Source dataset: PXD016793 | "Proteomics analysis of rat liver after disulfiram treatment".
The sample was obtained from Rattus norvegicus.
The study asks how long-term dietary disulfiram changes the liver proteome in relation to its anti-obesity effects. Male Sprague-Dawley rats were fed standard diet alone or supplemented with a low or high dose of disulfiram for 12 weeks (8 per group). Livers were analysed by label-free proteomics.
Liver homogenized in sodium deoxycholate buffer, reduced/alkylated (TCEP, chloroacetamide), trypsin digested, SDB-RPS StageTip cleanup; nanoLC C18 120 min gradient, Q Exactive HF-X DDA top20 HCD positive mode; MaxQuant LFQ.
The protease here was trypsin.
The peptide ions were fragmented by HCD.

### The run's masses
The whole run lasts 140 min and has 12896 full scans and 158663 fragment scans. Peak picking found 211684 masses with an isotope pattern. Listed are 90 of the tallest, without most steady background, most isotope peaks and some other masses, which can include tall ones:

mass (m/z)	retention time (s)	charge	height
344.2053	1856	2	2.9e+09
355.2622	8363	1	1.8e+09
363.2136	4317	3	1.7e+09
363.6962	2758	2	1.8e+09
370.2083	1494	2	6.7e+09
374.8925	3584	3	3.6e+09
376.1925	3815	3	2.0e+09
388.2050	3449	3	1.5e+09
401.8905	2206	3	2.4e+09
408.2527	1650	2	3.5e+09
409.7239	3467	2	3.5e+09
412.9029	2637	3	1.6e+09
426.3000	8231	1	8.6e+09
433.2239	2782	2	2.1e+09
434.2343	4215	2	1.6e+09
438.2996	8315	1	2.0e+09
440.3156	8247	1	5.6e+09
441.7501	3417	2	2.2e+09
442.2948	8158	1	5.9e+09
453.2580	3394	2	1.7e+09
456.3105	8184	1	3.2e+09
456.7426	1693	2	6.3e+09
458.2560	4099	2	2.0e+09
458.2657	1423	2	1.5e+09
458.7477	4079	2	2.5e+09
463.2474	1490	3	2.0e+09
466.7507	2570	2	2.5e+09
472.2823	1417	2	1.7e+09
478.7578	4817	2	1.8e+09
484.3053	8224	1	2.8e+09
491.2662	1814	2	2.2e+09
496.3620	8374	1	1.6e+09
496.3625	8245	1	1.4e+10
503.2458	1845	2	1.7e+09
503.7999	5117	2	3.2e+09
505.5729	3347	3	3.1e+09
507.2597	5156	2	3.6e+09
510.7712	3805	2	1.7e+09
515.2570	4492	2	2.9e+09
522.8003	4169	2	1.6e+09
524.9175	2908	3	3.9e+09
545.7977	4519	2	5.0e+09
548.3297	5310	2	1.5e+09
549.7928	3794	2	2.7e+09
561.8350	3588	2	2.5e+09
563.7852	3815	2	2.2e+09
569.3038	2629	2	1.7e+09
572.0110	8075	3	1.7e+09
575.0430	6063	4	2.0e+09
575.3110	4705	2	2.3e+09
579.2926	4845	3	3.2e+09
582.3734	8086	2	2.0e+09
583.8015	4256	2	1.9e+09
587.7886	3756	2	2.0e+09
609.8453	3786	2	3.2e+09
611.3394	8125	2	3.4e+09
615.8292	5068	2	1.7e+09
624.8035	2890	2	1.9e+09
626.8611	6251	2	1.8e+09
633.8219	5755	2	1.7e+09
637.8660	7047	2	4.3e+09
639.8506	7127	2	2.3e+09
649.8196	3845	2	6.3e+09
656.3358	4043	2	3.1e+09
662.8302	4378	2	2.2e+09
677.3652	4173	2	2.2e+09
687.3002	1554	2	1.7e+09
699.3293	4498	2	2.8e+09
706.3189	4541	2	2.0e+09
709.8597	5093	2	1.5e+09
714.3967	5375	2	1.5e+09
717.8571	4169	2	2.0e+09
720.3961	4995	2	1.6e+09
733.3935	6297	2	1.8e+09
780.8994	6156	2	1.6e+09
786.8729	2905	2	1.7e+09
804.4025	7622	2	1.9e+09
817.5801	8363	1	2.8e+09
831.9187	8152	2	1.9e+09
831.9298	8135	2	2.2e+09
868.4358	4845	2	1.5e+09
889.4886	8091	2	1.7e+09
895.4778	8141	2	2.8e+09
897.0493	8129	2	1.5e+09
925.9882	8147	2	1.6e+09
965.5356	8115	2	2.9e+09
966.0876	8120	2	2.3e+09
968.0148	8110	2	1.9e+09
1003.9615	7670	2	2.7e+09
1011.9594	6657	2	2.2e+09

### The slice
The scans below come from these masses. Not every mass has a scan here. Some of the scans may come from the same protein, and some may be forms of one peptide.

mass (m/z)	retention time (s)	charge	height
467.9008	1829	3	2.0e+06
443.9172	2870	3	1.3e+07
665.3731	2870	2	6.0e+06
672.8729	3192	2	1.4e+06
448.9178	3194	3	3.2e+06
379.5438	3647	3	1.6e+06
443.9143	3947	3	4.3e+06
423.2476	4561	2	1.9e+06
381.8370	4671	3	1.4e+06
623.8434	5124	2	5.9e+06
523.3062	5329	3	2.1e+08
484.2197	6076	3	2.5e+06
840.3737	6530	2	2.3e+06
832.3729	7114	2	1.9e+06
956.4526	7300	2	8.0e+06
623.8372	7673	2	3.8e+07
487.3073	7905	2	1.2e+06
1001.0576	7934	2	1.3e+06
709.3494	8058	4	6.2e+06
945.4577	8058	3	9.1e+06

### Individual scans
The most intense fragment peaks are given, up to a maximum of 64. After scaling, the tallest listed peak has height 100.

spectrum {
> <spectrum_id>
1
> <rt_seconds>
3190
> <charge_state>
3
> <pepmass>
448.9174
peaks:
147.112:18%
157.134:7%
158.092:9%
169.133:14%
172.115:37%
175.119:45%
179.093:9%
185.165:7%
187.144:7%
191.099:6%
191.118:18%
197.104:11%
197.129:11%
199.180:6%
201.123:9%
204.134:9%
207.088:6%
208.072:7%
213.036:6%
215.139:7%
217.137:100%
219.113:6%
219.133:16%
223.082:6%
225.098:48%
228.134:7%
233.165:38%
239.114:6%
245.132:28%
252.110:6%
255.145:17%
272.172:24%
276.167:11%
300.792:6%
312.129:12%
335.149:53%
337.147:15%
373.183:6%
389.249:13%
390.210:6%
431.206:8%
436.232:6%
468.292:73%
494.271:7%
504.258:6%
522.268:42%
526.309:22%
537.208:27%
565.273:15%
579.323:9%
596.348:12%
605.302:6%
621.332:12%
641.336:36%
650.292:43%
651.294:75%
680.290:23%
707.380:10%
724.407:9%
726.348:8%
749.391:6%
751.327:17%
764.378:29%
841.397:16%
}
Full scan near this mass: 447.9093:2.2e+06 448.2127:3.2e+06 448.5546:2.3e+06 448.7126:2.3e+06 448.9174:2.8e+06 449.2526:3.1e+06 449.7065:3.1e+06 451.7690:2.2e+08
Potential peptides:
1. HSSPLVQQPVPR (very strong, 99%)
From: Kinesin family member 13B (Kif13b, A0ABK0LK29)
What each peak is: 158.092: y1-NH3, 175.119: y1, 197.104: a2, 207.088: b2-H2O, 225.098: b2, 255.145: y2-NH3, 272.172: y2, 312.129: b3, 468.292: y4, 494.271: a5, 504.258: b5-H2O, 522.268: b5, 579.323: y5-NH3, 596.348: y5, 621.332: b6, 707.380: y6-NH3, 724.407: y6, 749.391: b7

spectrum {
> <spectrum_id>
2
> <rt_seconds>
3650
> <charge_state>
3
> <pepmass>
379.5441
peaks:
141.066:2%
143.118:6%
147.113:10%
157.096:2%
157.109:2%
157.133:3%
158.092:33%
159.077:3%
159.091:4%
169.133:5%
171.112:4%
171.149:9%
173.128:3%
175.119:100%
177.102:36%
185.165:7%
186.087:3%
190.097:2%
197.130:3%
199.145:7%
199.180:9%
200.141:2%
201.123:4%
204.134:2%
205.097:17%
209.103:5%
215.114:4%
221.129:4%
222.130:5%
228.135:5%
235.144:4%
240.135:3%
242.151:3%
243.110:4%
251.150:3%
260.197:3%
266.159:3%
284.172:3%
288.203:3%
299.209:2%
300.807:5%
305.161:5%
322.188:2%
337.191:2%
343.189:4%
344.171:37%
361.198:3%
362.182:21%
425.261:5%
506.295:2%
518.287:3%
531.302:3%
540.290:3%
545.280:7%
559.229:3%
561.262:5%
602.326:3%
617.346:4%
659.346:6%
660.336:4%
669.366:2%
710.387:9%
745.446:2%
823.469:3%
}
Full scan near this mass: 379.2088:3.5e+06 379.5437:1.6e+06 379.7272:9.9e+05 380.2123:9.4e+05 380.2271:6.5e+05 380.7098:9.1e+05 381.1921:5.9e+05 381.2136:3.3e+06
Potential peptides:
1. AGGQLGLDHLR (very strong, 99%)
From: Rab3 GTPase-activating protein catalytic subunit (Fragments) (Rab3gap1, P69735)
What each peak is: 157.109: y1-H2O, 158.092: a3, 175.119: y1, 186.087: b3, 243.110: int. GGQ, 288.203: y2, 425.261: y3, 540.290: y4

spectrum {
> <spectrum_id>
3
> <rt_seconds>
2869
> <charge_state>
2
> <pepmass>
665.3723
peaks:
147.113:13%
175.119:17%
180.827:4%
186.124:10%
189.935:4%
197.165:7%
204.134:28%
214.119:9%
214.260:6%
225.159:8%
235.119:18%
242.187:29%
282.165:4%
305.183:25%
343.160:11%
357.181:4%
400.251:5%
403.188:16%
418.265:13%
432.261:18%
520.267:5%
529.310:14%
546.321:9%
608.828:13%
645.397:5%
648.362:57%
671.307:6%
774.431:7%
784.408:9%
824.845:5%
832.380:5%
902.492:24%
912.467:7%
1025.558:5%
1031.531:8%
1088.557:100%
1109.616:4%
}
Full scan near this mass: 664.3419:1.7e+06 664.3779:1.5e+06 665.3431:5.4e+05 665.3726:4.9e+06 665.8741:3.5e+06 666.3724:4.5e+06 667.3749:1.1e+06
Potential peptides:
1. QEVAVKEQLTGK (very strong, 98%)
From: Kinesin family member 13B (Kif13b, A0ABK0LK29)
What each peak is: 147.113: y1, 186.124: y2-H2O, 204.134: y2, 305.183: y3, 357.181: b3, 400.251: y4-H2O, 418.265: y4, 546.321: y5, 784.408: b7, 912.467: b8, 1025.558: b9

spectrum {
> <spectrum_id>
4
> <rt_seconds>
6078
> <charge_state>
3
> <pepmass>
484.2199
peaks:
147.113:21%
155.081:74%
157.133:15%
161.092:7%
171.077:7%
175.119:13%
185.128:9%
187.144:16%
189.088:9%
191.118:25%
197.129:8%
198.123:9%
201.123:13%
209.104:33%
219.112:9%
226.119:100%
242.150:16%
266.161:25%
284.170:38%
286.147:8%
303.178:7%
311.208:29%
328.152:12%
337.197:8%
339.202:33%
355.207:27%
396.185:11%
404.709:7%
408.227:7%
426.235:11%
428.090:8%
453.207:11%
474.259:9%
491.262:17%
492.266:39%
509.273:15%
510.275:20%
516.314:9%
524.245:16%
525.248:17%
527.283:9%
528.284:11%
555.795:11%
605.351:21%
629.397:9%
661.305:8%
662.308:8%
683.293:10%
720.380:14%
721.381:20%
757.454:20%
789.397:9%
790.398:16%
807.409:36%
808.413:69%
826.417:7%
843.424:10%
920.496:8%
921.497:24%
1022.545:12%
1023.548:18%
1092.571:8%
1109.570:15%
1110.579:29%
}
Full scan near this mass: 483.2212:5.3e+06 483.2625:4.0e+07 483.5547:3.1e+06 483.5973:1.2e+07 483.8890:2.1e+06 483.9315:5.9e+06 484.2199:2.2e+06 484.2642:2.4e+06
Potential peptides: no confident match

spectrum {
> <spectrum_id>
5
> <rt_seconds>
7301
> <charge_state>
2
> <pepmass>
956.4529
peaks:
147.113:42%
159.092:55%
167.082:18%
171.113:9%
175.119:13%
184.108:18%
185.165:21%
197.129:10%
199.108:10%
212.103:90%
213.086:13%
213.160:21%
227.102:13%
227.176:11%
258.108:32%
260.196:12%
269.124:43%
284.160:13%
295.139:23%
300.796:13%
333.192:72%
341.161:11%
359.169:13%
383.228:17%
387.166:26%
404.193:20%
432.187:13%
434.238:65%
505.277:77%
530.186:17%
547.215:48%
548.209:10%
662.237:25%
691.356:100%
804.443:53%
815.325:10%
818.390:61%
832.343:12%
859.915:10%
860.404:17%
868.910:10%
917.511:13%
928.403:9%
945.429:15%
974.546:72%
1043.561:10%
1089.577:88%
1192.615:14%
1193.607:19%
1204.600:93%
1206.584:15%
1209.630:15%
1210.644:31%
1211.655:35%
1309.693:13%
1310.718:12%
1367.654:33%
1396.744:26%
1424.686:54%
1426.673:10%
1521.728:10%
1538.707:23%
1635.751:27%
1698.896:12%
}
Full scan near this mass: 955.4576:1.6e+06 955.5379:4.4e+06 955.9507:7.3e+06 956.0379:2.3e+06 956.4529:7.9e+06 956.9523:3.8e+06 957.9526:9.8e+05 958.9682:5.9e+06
Potential peptides: not identified

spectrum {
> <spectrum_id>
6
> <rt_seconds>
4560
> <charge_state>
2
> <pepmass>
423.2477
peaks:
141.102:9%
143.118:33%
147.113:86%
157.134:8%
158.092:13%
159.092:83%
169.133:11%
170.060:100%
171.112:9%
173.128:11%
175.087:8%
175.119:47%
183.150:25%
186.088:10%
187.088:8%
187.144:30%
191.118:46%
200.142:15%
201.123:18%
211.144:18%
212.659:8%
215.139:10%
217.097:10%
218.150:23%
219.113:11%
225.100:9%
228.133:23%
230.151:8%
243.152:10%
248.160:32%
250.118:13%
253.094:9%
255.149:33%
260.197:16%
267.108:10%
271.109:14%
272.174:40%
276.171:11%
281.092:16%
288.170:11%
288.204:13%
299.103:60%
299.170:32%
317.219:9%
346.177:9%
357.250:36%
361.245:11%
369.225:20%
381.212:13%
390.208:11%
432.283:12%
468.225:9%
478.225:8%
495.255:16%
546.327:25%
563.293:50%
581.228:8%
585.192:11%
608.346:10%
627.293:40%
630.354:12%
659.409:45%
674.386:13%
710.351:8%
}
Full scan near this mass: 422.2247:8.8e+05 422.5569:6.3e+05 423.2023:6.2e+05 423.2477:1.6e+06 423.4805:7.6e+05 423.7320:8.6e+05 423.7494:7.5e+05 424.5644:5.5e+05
Potential peptides:
1. WLNALTK (very strong, 99%)
From: Kinesin family member 13B (Kif13b, A0ABK0LK29)
What each peak is: 147.113: y1, 159.092: W immonium, 230.151: y2-H2O, 248.160: y2, 272.174: a2, 299.170: int. LNA, 361.245: y3, 432.283: y4, 468.225: b4-NH3, 546.327: y5, 659.409: y6

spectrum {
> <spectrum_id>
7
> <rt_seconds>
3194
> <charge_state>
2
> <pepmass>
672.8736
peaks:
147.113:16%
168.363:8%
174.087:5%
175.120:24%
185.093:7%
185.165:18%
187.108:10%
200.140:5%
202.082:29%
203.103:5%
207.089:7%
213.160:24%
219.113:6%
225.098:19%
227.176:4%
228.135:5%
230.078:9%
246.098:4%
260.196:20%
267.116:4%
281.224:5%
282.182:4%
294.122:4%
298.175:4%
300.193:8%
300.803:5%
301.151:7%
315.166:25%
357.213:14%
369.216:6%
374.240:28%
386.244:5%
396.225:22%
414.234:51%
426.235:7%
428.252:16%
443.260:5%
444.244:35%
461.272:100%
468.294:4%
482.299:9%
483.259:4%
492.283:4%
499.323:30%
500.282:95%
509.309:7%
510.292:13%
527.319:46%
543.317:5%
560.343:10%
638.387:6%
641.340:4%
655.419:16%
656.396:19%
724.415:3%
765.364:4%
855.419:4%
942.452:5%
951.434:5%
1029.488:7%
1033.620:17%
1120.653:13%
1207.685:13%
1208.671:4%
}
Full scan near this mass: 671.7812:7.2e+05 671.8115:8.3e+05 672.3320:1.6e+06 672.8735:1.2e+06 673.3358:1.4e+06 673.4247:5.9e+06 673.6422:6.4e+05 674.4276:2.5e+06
The same neutral mass as scan 1, at another charge and at about the same time. Recurring here: that scan's b2, y1, y4 and y6.
Potential peptides:
1. HSSPLVQQPVPR (strong, 90%)
From: Kinesin family member 13B (Kif13b, A0ABK0LK29)
What each peak is: 175.120: y1, 207.089: b2-H2O, 225.098: b2, 294.122: b3-H2O, 468.294: y4, 724.415: y6, 1033.620: y9, 1120.653: y10, 1207.685: y11
Another precursor seems to contribute: TTLSSSSTGSAFAK (2+), giving 147.113: y1, 203.103: b2, 765.364: b8, 855.419: y9, 942.452: y10, 1029.488: y11

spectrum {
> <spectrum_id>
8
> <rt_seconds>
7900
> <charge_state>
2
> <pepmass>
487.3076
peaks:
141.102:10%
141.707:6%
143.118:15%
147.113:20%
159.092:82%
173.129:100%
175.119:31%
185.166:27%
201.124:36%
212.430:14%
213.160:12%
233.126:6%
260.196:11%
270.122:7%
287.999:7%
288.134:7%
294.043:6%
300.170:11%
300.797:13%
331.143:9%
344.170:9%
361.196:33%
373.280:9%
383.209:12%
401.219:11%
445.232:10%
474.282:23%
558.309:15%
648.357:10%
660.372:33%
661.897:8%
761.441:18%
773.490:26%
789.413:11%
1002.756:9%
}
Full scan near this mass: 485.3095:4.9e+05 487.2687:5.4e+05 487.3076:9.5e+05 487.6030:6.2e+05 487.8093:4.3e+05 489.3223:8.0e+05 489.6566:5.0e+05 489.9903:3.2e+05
Potential peptides:
1. SLIWTLLK (weak, 55%)
From: Oxysterol-binding protein (Osbpl8, A0A0G2JXN8), if the peptide is right
What each peak is: 147.113: y1, 159.092: W immonium, 173.129: a2, 201.124: b2, 260.196: y2, 270.122: int. WT-H2O, 288.134: int. WT, 300.170: int. IW, 373.280: y3, 383.209: int. IWT-H2O, 401.219: int. IWT, 773.490: y6

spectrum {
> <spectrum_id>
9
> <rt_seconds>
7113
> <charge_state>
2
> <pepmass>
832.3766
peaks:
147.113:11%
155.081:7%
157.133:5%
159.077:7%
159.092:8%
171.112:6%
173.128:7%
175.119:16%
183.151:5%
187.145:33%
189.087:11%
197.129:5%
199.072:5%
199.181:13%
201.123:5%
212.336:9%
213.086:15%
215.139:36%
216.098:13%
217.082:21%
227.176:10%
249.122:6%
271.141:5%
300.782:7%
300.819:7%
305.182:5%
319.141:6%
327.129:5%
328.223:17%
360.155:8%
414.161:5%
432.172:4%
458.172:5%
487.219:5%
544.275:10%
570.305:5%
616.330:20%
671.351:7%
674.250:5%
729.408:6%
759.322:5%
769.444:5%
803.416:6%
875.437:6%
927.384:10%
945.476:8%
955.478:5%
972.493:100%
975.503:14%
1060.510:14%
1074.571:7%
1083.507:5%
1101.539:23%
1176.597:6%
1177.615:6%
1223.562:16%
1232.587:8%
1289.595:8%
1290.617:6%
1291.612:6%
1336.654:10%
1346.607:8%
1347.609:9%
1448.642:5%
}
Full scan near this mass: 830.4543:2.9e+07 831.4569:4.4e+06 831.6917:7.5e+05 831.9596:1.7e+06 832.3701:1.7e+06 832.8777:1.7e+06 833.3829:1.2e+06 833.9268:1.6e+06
Potential peptides:
1. SETGGMEPGFTFTFR (very strong, 99%)
From: DnaJ heat shock protein family (Hsp40) member B2 (Dnajb2, A0A8I6A3U5)
What each peak is: 175.119: y1, 189.087: a2, 199.072: b2-H2O, 216.098: int. TGG, 217.082: b2, 414.161: b5-H2O, 432.172: b5, 570.305: y4, 671.351: y5, 674.250: b7-H2O, 875.437: y7, 955.478: y8-NH3, 972.493: y8, 1101.539: y9, 1232.587: y10, 1289.595: y11, 1346.607: y12, 1347.609: y12 isotope

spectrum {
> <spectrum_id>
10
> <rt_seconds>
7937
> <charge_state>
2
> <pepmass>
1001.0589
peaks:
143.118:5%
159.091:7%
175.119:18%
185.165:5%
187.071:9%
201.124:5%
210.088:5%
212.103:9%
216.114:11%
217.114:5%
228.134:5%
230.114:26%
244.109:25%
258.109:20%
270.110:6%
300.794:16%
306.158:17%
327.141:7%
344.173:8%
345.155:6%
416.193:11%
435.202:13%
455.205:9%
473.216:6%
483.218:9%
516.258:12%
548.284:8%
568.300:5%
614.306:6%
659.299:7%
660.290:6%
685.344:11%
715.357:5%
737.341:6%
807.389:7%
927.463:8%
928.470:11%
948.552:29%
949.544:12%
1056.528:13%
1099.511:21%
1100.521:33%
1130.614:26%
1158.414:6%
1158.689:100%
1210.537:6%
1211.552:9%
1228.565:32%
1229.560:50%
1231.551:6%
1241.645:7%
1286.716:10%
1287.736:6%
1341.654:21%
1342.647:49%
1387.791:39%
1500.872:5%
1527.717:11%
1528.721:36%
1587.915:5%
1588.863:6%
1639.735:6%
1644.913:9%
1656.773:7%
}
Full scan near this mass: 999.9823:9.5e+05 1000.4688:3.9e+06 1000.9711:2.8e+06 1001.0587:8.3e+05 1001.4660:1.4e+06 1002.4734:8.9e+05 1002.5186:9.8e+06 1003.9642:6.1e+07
Potential peptides:
1. GEAVGSITQPLPSSYLIIR (very strong, 99%)
From: Oxysterol-binding protein (Osbpl8, A0A0G2JXN8)
What each peak is: 175.119: y1, 187.071: b2, 228.134: int. AVG, 230.114: a3, 258.109: b3, 483.218: b6-H2O, 614.306: b7, 715.357: b8, 948.552: y8, 1158.689: y10, 1387.791: y12, 1500.872: y13, 1587.915: y14, 1644.913: y15
Another precursor seems to contribute: GWTQWIEGDELHLEMR (2+), giving 244.109: b2, 306.158: y2, 345.155: b3, 435.202: y3, 473.216: b4, 548.284: y4, 685.344: y5, 927.463: y7, 1099.511: y9, 1228.565: y10, 1527.717: y12

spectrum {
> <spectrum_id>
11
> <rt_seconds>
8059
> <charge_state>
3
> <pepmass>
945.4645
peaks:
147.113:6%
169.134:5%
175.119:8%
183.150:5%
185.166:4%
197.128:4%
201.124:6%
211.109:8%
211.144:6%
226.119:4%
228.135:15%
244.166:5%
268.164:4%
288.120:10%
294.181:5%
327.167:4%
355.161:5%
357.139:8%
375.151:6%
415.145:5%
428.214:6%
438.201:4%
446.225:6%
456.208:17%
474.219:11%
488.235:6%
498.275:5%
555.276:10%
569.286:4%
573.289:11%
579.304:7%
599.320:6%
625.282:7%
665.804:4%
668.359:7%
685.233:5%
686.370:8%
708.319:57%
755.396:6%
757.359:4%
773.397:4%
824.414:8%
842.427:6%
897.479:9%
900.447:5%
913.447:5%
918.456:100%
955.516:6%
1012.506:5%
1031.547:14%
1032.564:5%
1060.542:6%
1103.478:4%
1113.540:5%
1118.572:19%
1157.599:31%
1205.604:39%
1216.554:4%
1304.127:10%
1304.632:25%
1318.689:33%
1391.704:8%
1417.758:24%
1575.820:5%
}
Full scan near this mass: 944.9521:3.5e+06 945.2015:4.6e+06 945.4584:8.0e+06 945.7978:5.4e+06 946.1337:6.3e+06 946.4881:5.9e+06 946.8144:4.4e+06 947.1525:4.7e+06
Potential peptides:
1. VQGGC(+57.02)DSAHPHLALSFPYGQLTFGFK (strong, 90%)
From: Cd68 molecule (Cd68, F7F2B3)
What each peak is: 147.113: y1, 211.109: b2-NH3, 228.135: b2, 294.181: y2, 498.275: y4, 579.304: y10++, 599.320: y5, 665.804: b13++, 897.479: y8, 1060.542: y9, 1157.599: y10, 1304.127: y24++, 1304.632: y24++ isotope, 1391.704: y12, 1575.820: y14

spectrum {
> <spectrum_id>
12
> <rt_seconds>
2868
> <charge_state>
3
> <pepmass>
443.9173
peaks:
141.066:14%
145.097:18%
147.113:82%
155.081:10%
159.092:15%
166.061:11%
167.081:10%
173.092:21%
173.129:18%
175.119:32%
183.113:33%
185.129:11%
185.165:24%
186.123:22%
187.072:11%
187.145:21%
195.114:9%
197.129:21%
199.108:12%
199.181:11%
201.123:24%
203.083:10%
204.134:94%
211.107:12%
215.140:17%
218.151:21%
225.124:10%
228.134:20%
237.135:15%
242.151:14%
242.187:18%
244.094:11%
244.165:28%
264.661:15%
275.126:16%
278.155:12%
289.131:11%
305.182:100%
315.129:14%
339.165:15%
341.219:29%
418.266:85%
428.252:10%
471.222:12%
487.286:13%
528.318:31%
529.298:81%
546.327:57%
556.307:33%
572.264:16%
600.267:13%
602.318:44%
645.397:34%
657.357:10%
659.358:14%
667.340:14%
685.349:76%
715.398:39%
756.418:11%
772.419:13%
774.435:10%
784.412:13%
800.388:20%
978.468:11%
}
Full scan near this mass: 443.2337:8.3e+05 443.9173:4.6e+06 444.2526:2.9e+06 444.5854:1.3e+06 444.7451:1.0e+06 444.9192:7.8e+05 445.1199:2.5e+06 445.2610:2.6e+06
The same neutral mass as scan 3, at another charge and at about the same time. Recurring here: that scan's b7, y1, y2, y3, y4 and y5.
Potential peptides:
1. QEVAVKEQLTGK (weak, 55%)
2. QEVAKVEQLTGK (weak, 40%)
Two adjacent residues could be the other way round.
From: Kinesin family member 13B (Kif13b, A0ABK0LK29), if the peptide is right
What each peak is (best match): 147.113: y1, 186.123: y2-H2O, 201.123: y4-NH3++, 204.134: y2, 264.661: y5-H2O++, 305.182: y3, 339.165: b3-H2O, 418.266: y4, 428.252: int. AVKE, 487.286: y9++, 528.318: y5-H2O, 529.298: y5-NH3, 546.327: y5, 657.357: y6-H2O, 784.412: b7

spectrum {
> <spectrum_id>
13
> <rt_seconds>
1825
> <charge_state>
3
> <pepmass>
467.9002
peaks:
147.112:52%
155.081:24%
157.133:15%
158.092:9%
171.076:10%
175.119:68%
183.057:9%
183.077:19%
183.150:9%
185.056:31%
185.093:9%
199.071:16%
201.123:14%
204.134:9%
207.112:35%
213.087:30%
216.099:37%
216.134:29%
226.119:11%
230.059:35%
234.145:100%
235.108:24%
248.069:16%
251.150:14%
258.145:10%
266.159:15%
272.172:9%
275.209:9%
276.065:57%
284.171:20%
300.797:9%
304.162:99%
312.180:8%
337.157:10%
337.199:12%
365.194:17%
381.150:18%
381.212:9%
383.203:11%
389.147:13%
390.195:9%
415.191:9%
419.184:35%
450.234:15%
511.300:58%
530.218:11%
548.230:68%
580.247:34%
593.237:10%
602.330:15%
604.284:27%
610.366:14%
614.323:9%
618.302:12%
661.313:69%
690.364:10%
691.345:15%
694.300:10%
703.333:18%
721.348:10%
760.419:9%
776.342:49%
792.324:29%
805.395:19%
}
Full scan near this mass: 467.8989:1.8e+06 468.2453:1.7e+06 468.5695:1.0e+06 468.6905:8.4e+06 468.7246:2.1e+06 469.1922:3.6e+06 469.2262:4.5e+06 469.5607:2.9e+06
Potential peptides:
1. AQHQDPDVGGLHK (very strong, 99%)
From: DnaJ heat shock protein family (Hsp40) member B2 (Dnajb2, A0A8I6A3U5)
What each peak is: 147.112: y1, 183.077: b2-NH3, 266.159: y2-H2O, 284.171: y2, 337.157: b3, 511.300: y5, 580.247: b5, 610.366: y6, 792.324: b7
Another precursor seems to contribute: C(+57.02)DLEDER (2+), giving 175.119: y1, 276.065: b2, 304.162: y2, 389.147: b3, 419.184: y3, 548.230: y4, 661.313: y5, 776.342: y6

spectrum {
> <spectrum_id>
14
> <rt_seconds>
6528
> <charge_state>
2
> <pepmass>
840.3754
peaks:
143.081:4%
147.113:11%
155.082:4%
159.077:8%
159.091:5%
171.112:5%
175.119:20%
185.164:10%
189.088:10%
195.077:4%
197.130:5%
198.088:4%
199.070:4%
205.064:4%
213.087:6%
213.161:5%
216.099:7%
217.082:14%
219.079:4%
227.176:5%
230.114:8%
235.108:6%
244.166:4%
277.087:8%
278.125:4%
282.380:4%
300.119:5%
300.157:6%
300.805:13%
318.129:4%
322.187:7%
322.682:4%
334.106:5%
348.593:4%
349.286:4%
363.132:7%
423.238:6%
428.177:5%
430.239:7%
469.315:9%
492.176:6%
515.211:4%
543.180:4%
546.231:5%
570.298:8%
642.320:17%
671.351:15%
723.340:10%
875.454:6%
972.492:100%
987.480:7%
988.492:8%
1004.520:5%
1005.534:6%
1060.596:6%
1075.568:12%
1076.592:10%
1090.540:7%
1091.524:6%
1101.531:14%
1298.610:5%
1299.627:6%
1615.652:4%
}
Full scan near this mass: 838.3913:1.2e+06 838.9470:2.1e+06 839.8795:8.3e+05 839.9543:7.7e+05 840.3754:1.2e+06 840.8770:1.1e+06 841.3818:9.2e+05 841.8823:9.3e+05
Compared with scan 9, the neutral mass is about 16.00 Da heavier. Shared peaks include that scan's b2, y1, y4, y5, y8 and y9.
Potential peptides:
1. SETGGM(+15.99)EPGFTFTFR (very strong, 99%)
From: DnaJ heat shock protein family (Hsp40) member B2 (Dnajb2, A0A8I6A3U5)
What each peak is: 155.082: int. PG, 159.077: int. TG, 175.119: y1, 189.088: a2, 198.088: int. TGG-H2O, 199.070: b2-H2O, 205.064: int. GM(+15.99), 216.099: int. TGG, 217.082: b2, 277.087: int. M(+15.99)E, 300.119: b3-H2O, 318.129: b3, 322.187: y2, 334.106: int. GM(+15.99)E, 363.132: int. TGGM(+15.99), 423.238: y3, 515.211: b6-CH4SO, 570.298: y4, 671.351: y5, 723.340: y13-H2O++, 972.492: y8, 1101.531: y9, 1298.610: y12-CH4SO

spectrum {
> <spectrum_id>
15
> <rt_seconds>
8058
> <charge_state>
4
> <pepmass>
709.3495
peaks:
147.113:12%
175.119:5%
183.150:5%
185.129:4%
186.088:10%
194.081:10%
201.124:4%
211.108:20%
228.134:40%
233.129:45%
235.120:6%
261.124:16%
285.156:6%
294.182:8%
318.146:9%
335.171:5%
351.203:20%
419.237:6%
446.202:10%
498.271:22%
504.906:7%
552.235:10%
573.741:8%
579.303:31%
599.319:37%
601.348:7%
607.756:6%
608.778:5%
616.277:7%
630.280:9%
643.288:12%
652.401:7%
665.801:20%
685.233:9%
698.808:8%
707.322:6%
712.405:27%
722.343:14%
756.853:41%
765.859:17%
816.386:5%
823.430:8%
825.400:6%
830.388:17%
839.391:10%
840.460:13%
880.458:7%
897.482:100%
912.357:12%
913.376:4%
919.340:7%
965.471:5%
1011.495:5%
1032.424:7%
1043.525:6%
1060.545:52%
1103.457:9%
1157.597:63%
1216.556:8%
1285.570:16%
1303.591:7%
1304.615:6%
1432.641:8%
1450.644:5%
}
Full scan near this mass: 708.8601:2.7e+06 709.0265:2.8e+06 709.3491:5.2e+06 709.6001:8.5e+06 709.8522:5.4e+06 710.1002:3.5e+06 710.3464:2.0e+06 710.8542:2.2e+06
Same neutral mass as scan 11, at another charge and at about the same time. Recurring here: scan 11's y1, y2, y4, y5, y8, y9, y10 and y10++.
Potential peptides:
1. VQGGC(+57.02)DSAHPHLALSFPYGQLTFGFK (very strong, 99%)
From: Cd68 molecule (Cd68, F7F2B3)
What each peak is: 147.113: y1, 185.129: int. LA, 186.088: int. QG, 201.124: int. LS, 211.108: b2-NH3, 228.134: b2, 233.129: int. PY-CO, 235.120: int. HP, 261.124: int. PY, 285.156: b3, 294.182: y2, 318.146: int. PYG, 351.203: y3, 419.237: int. PHLA, 446.202: int. PYGQ, 498.271: y4, 573.741: b11++, 579.303: y10++, 599.319: y5, 630.280: b12++, 665.801: b13++, 712.405: y6, 722.343: b14++, 756.853: b15-H2O++, 765.859: b15++, 823.430: y7-NH3, 830.388: b16-H2O++, 839.391: b16++, 840.460: y7, 880.458: y8-NH3, 897.482: y8, 912.357: b9, 1043.525: y9-NH3, 1060.545: y9, 1157.597: y10

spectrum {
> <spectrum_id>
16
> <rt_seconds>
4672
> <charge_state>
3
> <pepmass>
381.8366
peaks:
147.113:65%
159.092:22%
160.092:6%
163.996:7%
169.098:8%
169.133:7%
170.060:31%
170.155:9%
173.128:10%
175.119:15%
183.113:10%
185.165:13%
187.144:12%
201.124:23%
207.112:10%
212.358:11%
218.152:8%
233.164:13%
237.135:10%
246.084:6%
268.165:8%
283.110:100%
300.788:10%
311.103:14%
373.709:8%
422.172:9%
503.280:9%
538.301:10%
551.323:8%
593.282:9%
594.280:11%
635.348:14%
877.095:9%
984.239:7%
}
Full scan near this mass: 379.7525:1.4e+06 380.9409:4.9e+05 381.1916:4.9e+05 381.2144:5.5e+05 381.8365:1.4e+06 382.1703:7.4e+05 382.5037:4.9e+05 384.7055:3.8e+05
Potential peptides: no peptide assigned

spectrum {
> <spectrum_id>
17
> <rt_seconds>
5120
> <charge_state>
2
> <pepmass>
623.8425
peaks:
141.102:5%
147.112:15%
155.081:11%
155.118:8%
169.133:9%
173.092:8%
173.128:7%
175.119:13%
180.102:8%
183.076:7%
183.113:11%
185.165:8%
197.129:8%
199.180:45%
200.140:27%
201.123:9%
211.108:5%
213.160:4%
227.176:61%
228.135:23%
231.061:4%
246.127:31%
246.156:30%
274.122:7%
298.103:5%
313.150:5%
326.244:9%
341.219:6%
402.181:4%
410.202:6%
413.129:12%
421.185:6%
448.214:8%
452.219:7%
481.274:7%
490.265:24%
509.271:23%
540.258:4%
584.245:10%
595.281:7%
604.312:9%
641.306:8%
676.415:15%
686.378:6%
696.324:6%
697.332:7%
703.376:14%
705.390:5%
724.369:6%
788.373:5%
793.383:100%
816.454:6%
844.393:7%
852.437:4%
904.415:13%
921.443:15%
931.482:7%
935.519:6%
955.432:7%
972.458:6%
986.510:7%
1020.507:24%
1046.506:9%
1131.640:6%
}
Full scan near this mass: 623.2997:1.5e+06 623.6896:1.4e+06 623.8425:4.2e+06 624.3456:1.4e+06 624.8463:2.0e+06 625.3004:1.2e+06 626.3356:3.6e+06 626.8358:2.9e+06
Potential peptides:
1. ILVQPTFSDAR (very strong, 99%)
From: Kinesin family member 13B (Kif13b, A0ABK0LK29)
What each peak is: 175.119: y1, 185.165: int. LV-CO, 199.180: a2, 200.140: int. VQ-CO, 213.160: int. LV, 227.176: b2, 228.135: int. VQ, 246.156: y2, 326.244: b3, 341.219: int. LVQ, 448.214: y4, 452.219: y8-H2O++, 595.281: y5, 696.324: y6, 793.383: y7, 904.415: y8-NH3, 921.443: y8, 1020.507: y9

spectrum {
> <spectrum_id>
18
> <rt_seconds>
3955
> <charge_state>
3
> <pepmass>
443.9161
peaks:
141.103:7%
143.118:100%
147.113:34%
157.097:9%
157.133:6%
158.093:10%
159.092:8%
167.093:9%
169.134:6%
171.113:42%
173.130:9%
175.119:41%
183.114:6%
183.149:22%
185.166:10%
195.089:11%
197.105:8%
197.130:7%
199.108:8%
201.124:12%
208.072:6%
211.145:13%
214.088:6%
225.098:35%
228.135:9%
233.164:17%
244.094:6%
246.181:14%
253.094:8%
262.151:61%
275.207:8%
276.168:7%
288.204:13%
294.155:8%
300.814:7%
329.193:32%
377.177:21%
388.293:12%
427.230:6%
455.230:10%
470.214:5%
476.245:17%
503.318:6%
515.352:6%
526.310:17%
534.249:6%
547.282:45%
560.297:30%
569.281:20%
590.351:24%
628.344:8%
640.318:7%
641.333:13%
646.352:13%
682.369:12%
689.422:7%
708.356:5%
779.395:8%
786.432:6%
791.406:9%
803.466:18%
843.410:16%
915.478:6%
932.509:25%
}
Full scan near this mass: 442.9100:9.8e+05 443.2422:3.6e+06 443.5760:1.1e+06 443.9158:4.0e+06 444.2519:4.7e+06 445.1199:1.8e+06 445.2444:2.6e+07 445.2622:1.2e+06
Potential peptides:
1. GLAGVENVSDLKK (very strong, 99%)
From: Glycogen phosphorylase, muscle form (Pygm, P09812)
What each peak is: 143.118: a2, 147.113: y1, 171.113: b2, 228.135: int. AGV, 275.207: y2, 388.293: y3, 503.318: y4, 590.351: y5, 628.344: y12-NH3++, 641.333: b7, 689.422: y6, 786.432: y7-NH3, 803.466: y7, 915.478: y8-NH3, 932.509: y8

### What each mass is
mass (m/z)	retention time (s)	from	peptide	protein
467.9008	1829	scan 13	AQHQDPDVGGLHK	Dnajb2
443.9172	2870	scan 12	QEVAVKEQLTGK (uncertain)	Kif13b, if the peptide is right
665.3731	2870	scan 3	QEVAVKEQLTGK	Kif13b
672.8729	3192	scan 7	HSSPLVQQPVPR	Kif13b
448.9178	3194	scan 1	HSSPLVQQPVPR	Kif13b
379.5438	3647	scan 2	AGGQLGLDHLR	Rab3gap1
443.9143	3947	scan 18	GLAGVENVSDLKK	Pygm
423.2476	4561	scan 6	WLNALTK	Kif13b
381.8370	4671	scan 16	no label	-
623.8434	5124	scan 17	ILVQPTFSDAR	Kif13b
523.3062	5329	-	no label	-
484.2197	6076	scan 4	no label	-
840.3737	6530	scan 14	SETGGM(+15.99)EPGFTFTFR	Dnajb2
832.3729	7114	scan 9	SETGGMEPGFTFTFR	Dnajb2
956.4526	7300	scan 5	no label	-
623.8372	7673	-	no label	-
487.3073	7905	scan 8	SLIWTLLK (uncertain)	Osbpl8, if the peptide is right
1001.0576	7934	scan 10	GEAVGSITQPLPSSYLIIR	Osbpl8
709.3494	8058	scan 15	VQGGC(+57.02)DSAHPHLALSFPYGQLTFGFK	Cd68
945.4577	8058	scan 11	VQGGC(+57.02)DSAHPHLALSFPYGQLTFGFK	Cd68

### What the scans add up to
- Scans 1, 3, 6, 7 and 17: 4 peptides of Kinesin family member 13B (Kif13b, A0ABK0LK29). These scans cover residues 1169-1175, 1434-1445 and 1548-1570 of its 1917 residues. Scan 12 may belong here too.
- Scans 9, 13 and 14: 2 peptides of DnaJ heat shock protein family (Hsp40) member B2 (Dnajb2, A0A8I6A3U5). These scans cover residues 83-97 and 289-301 of its 324 residues.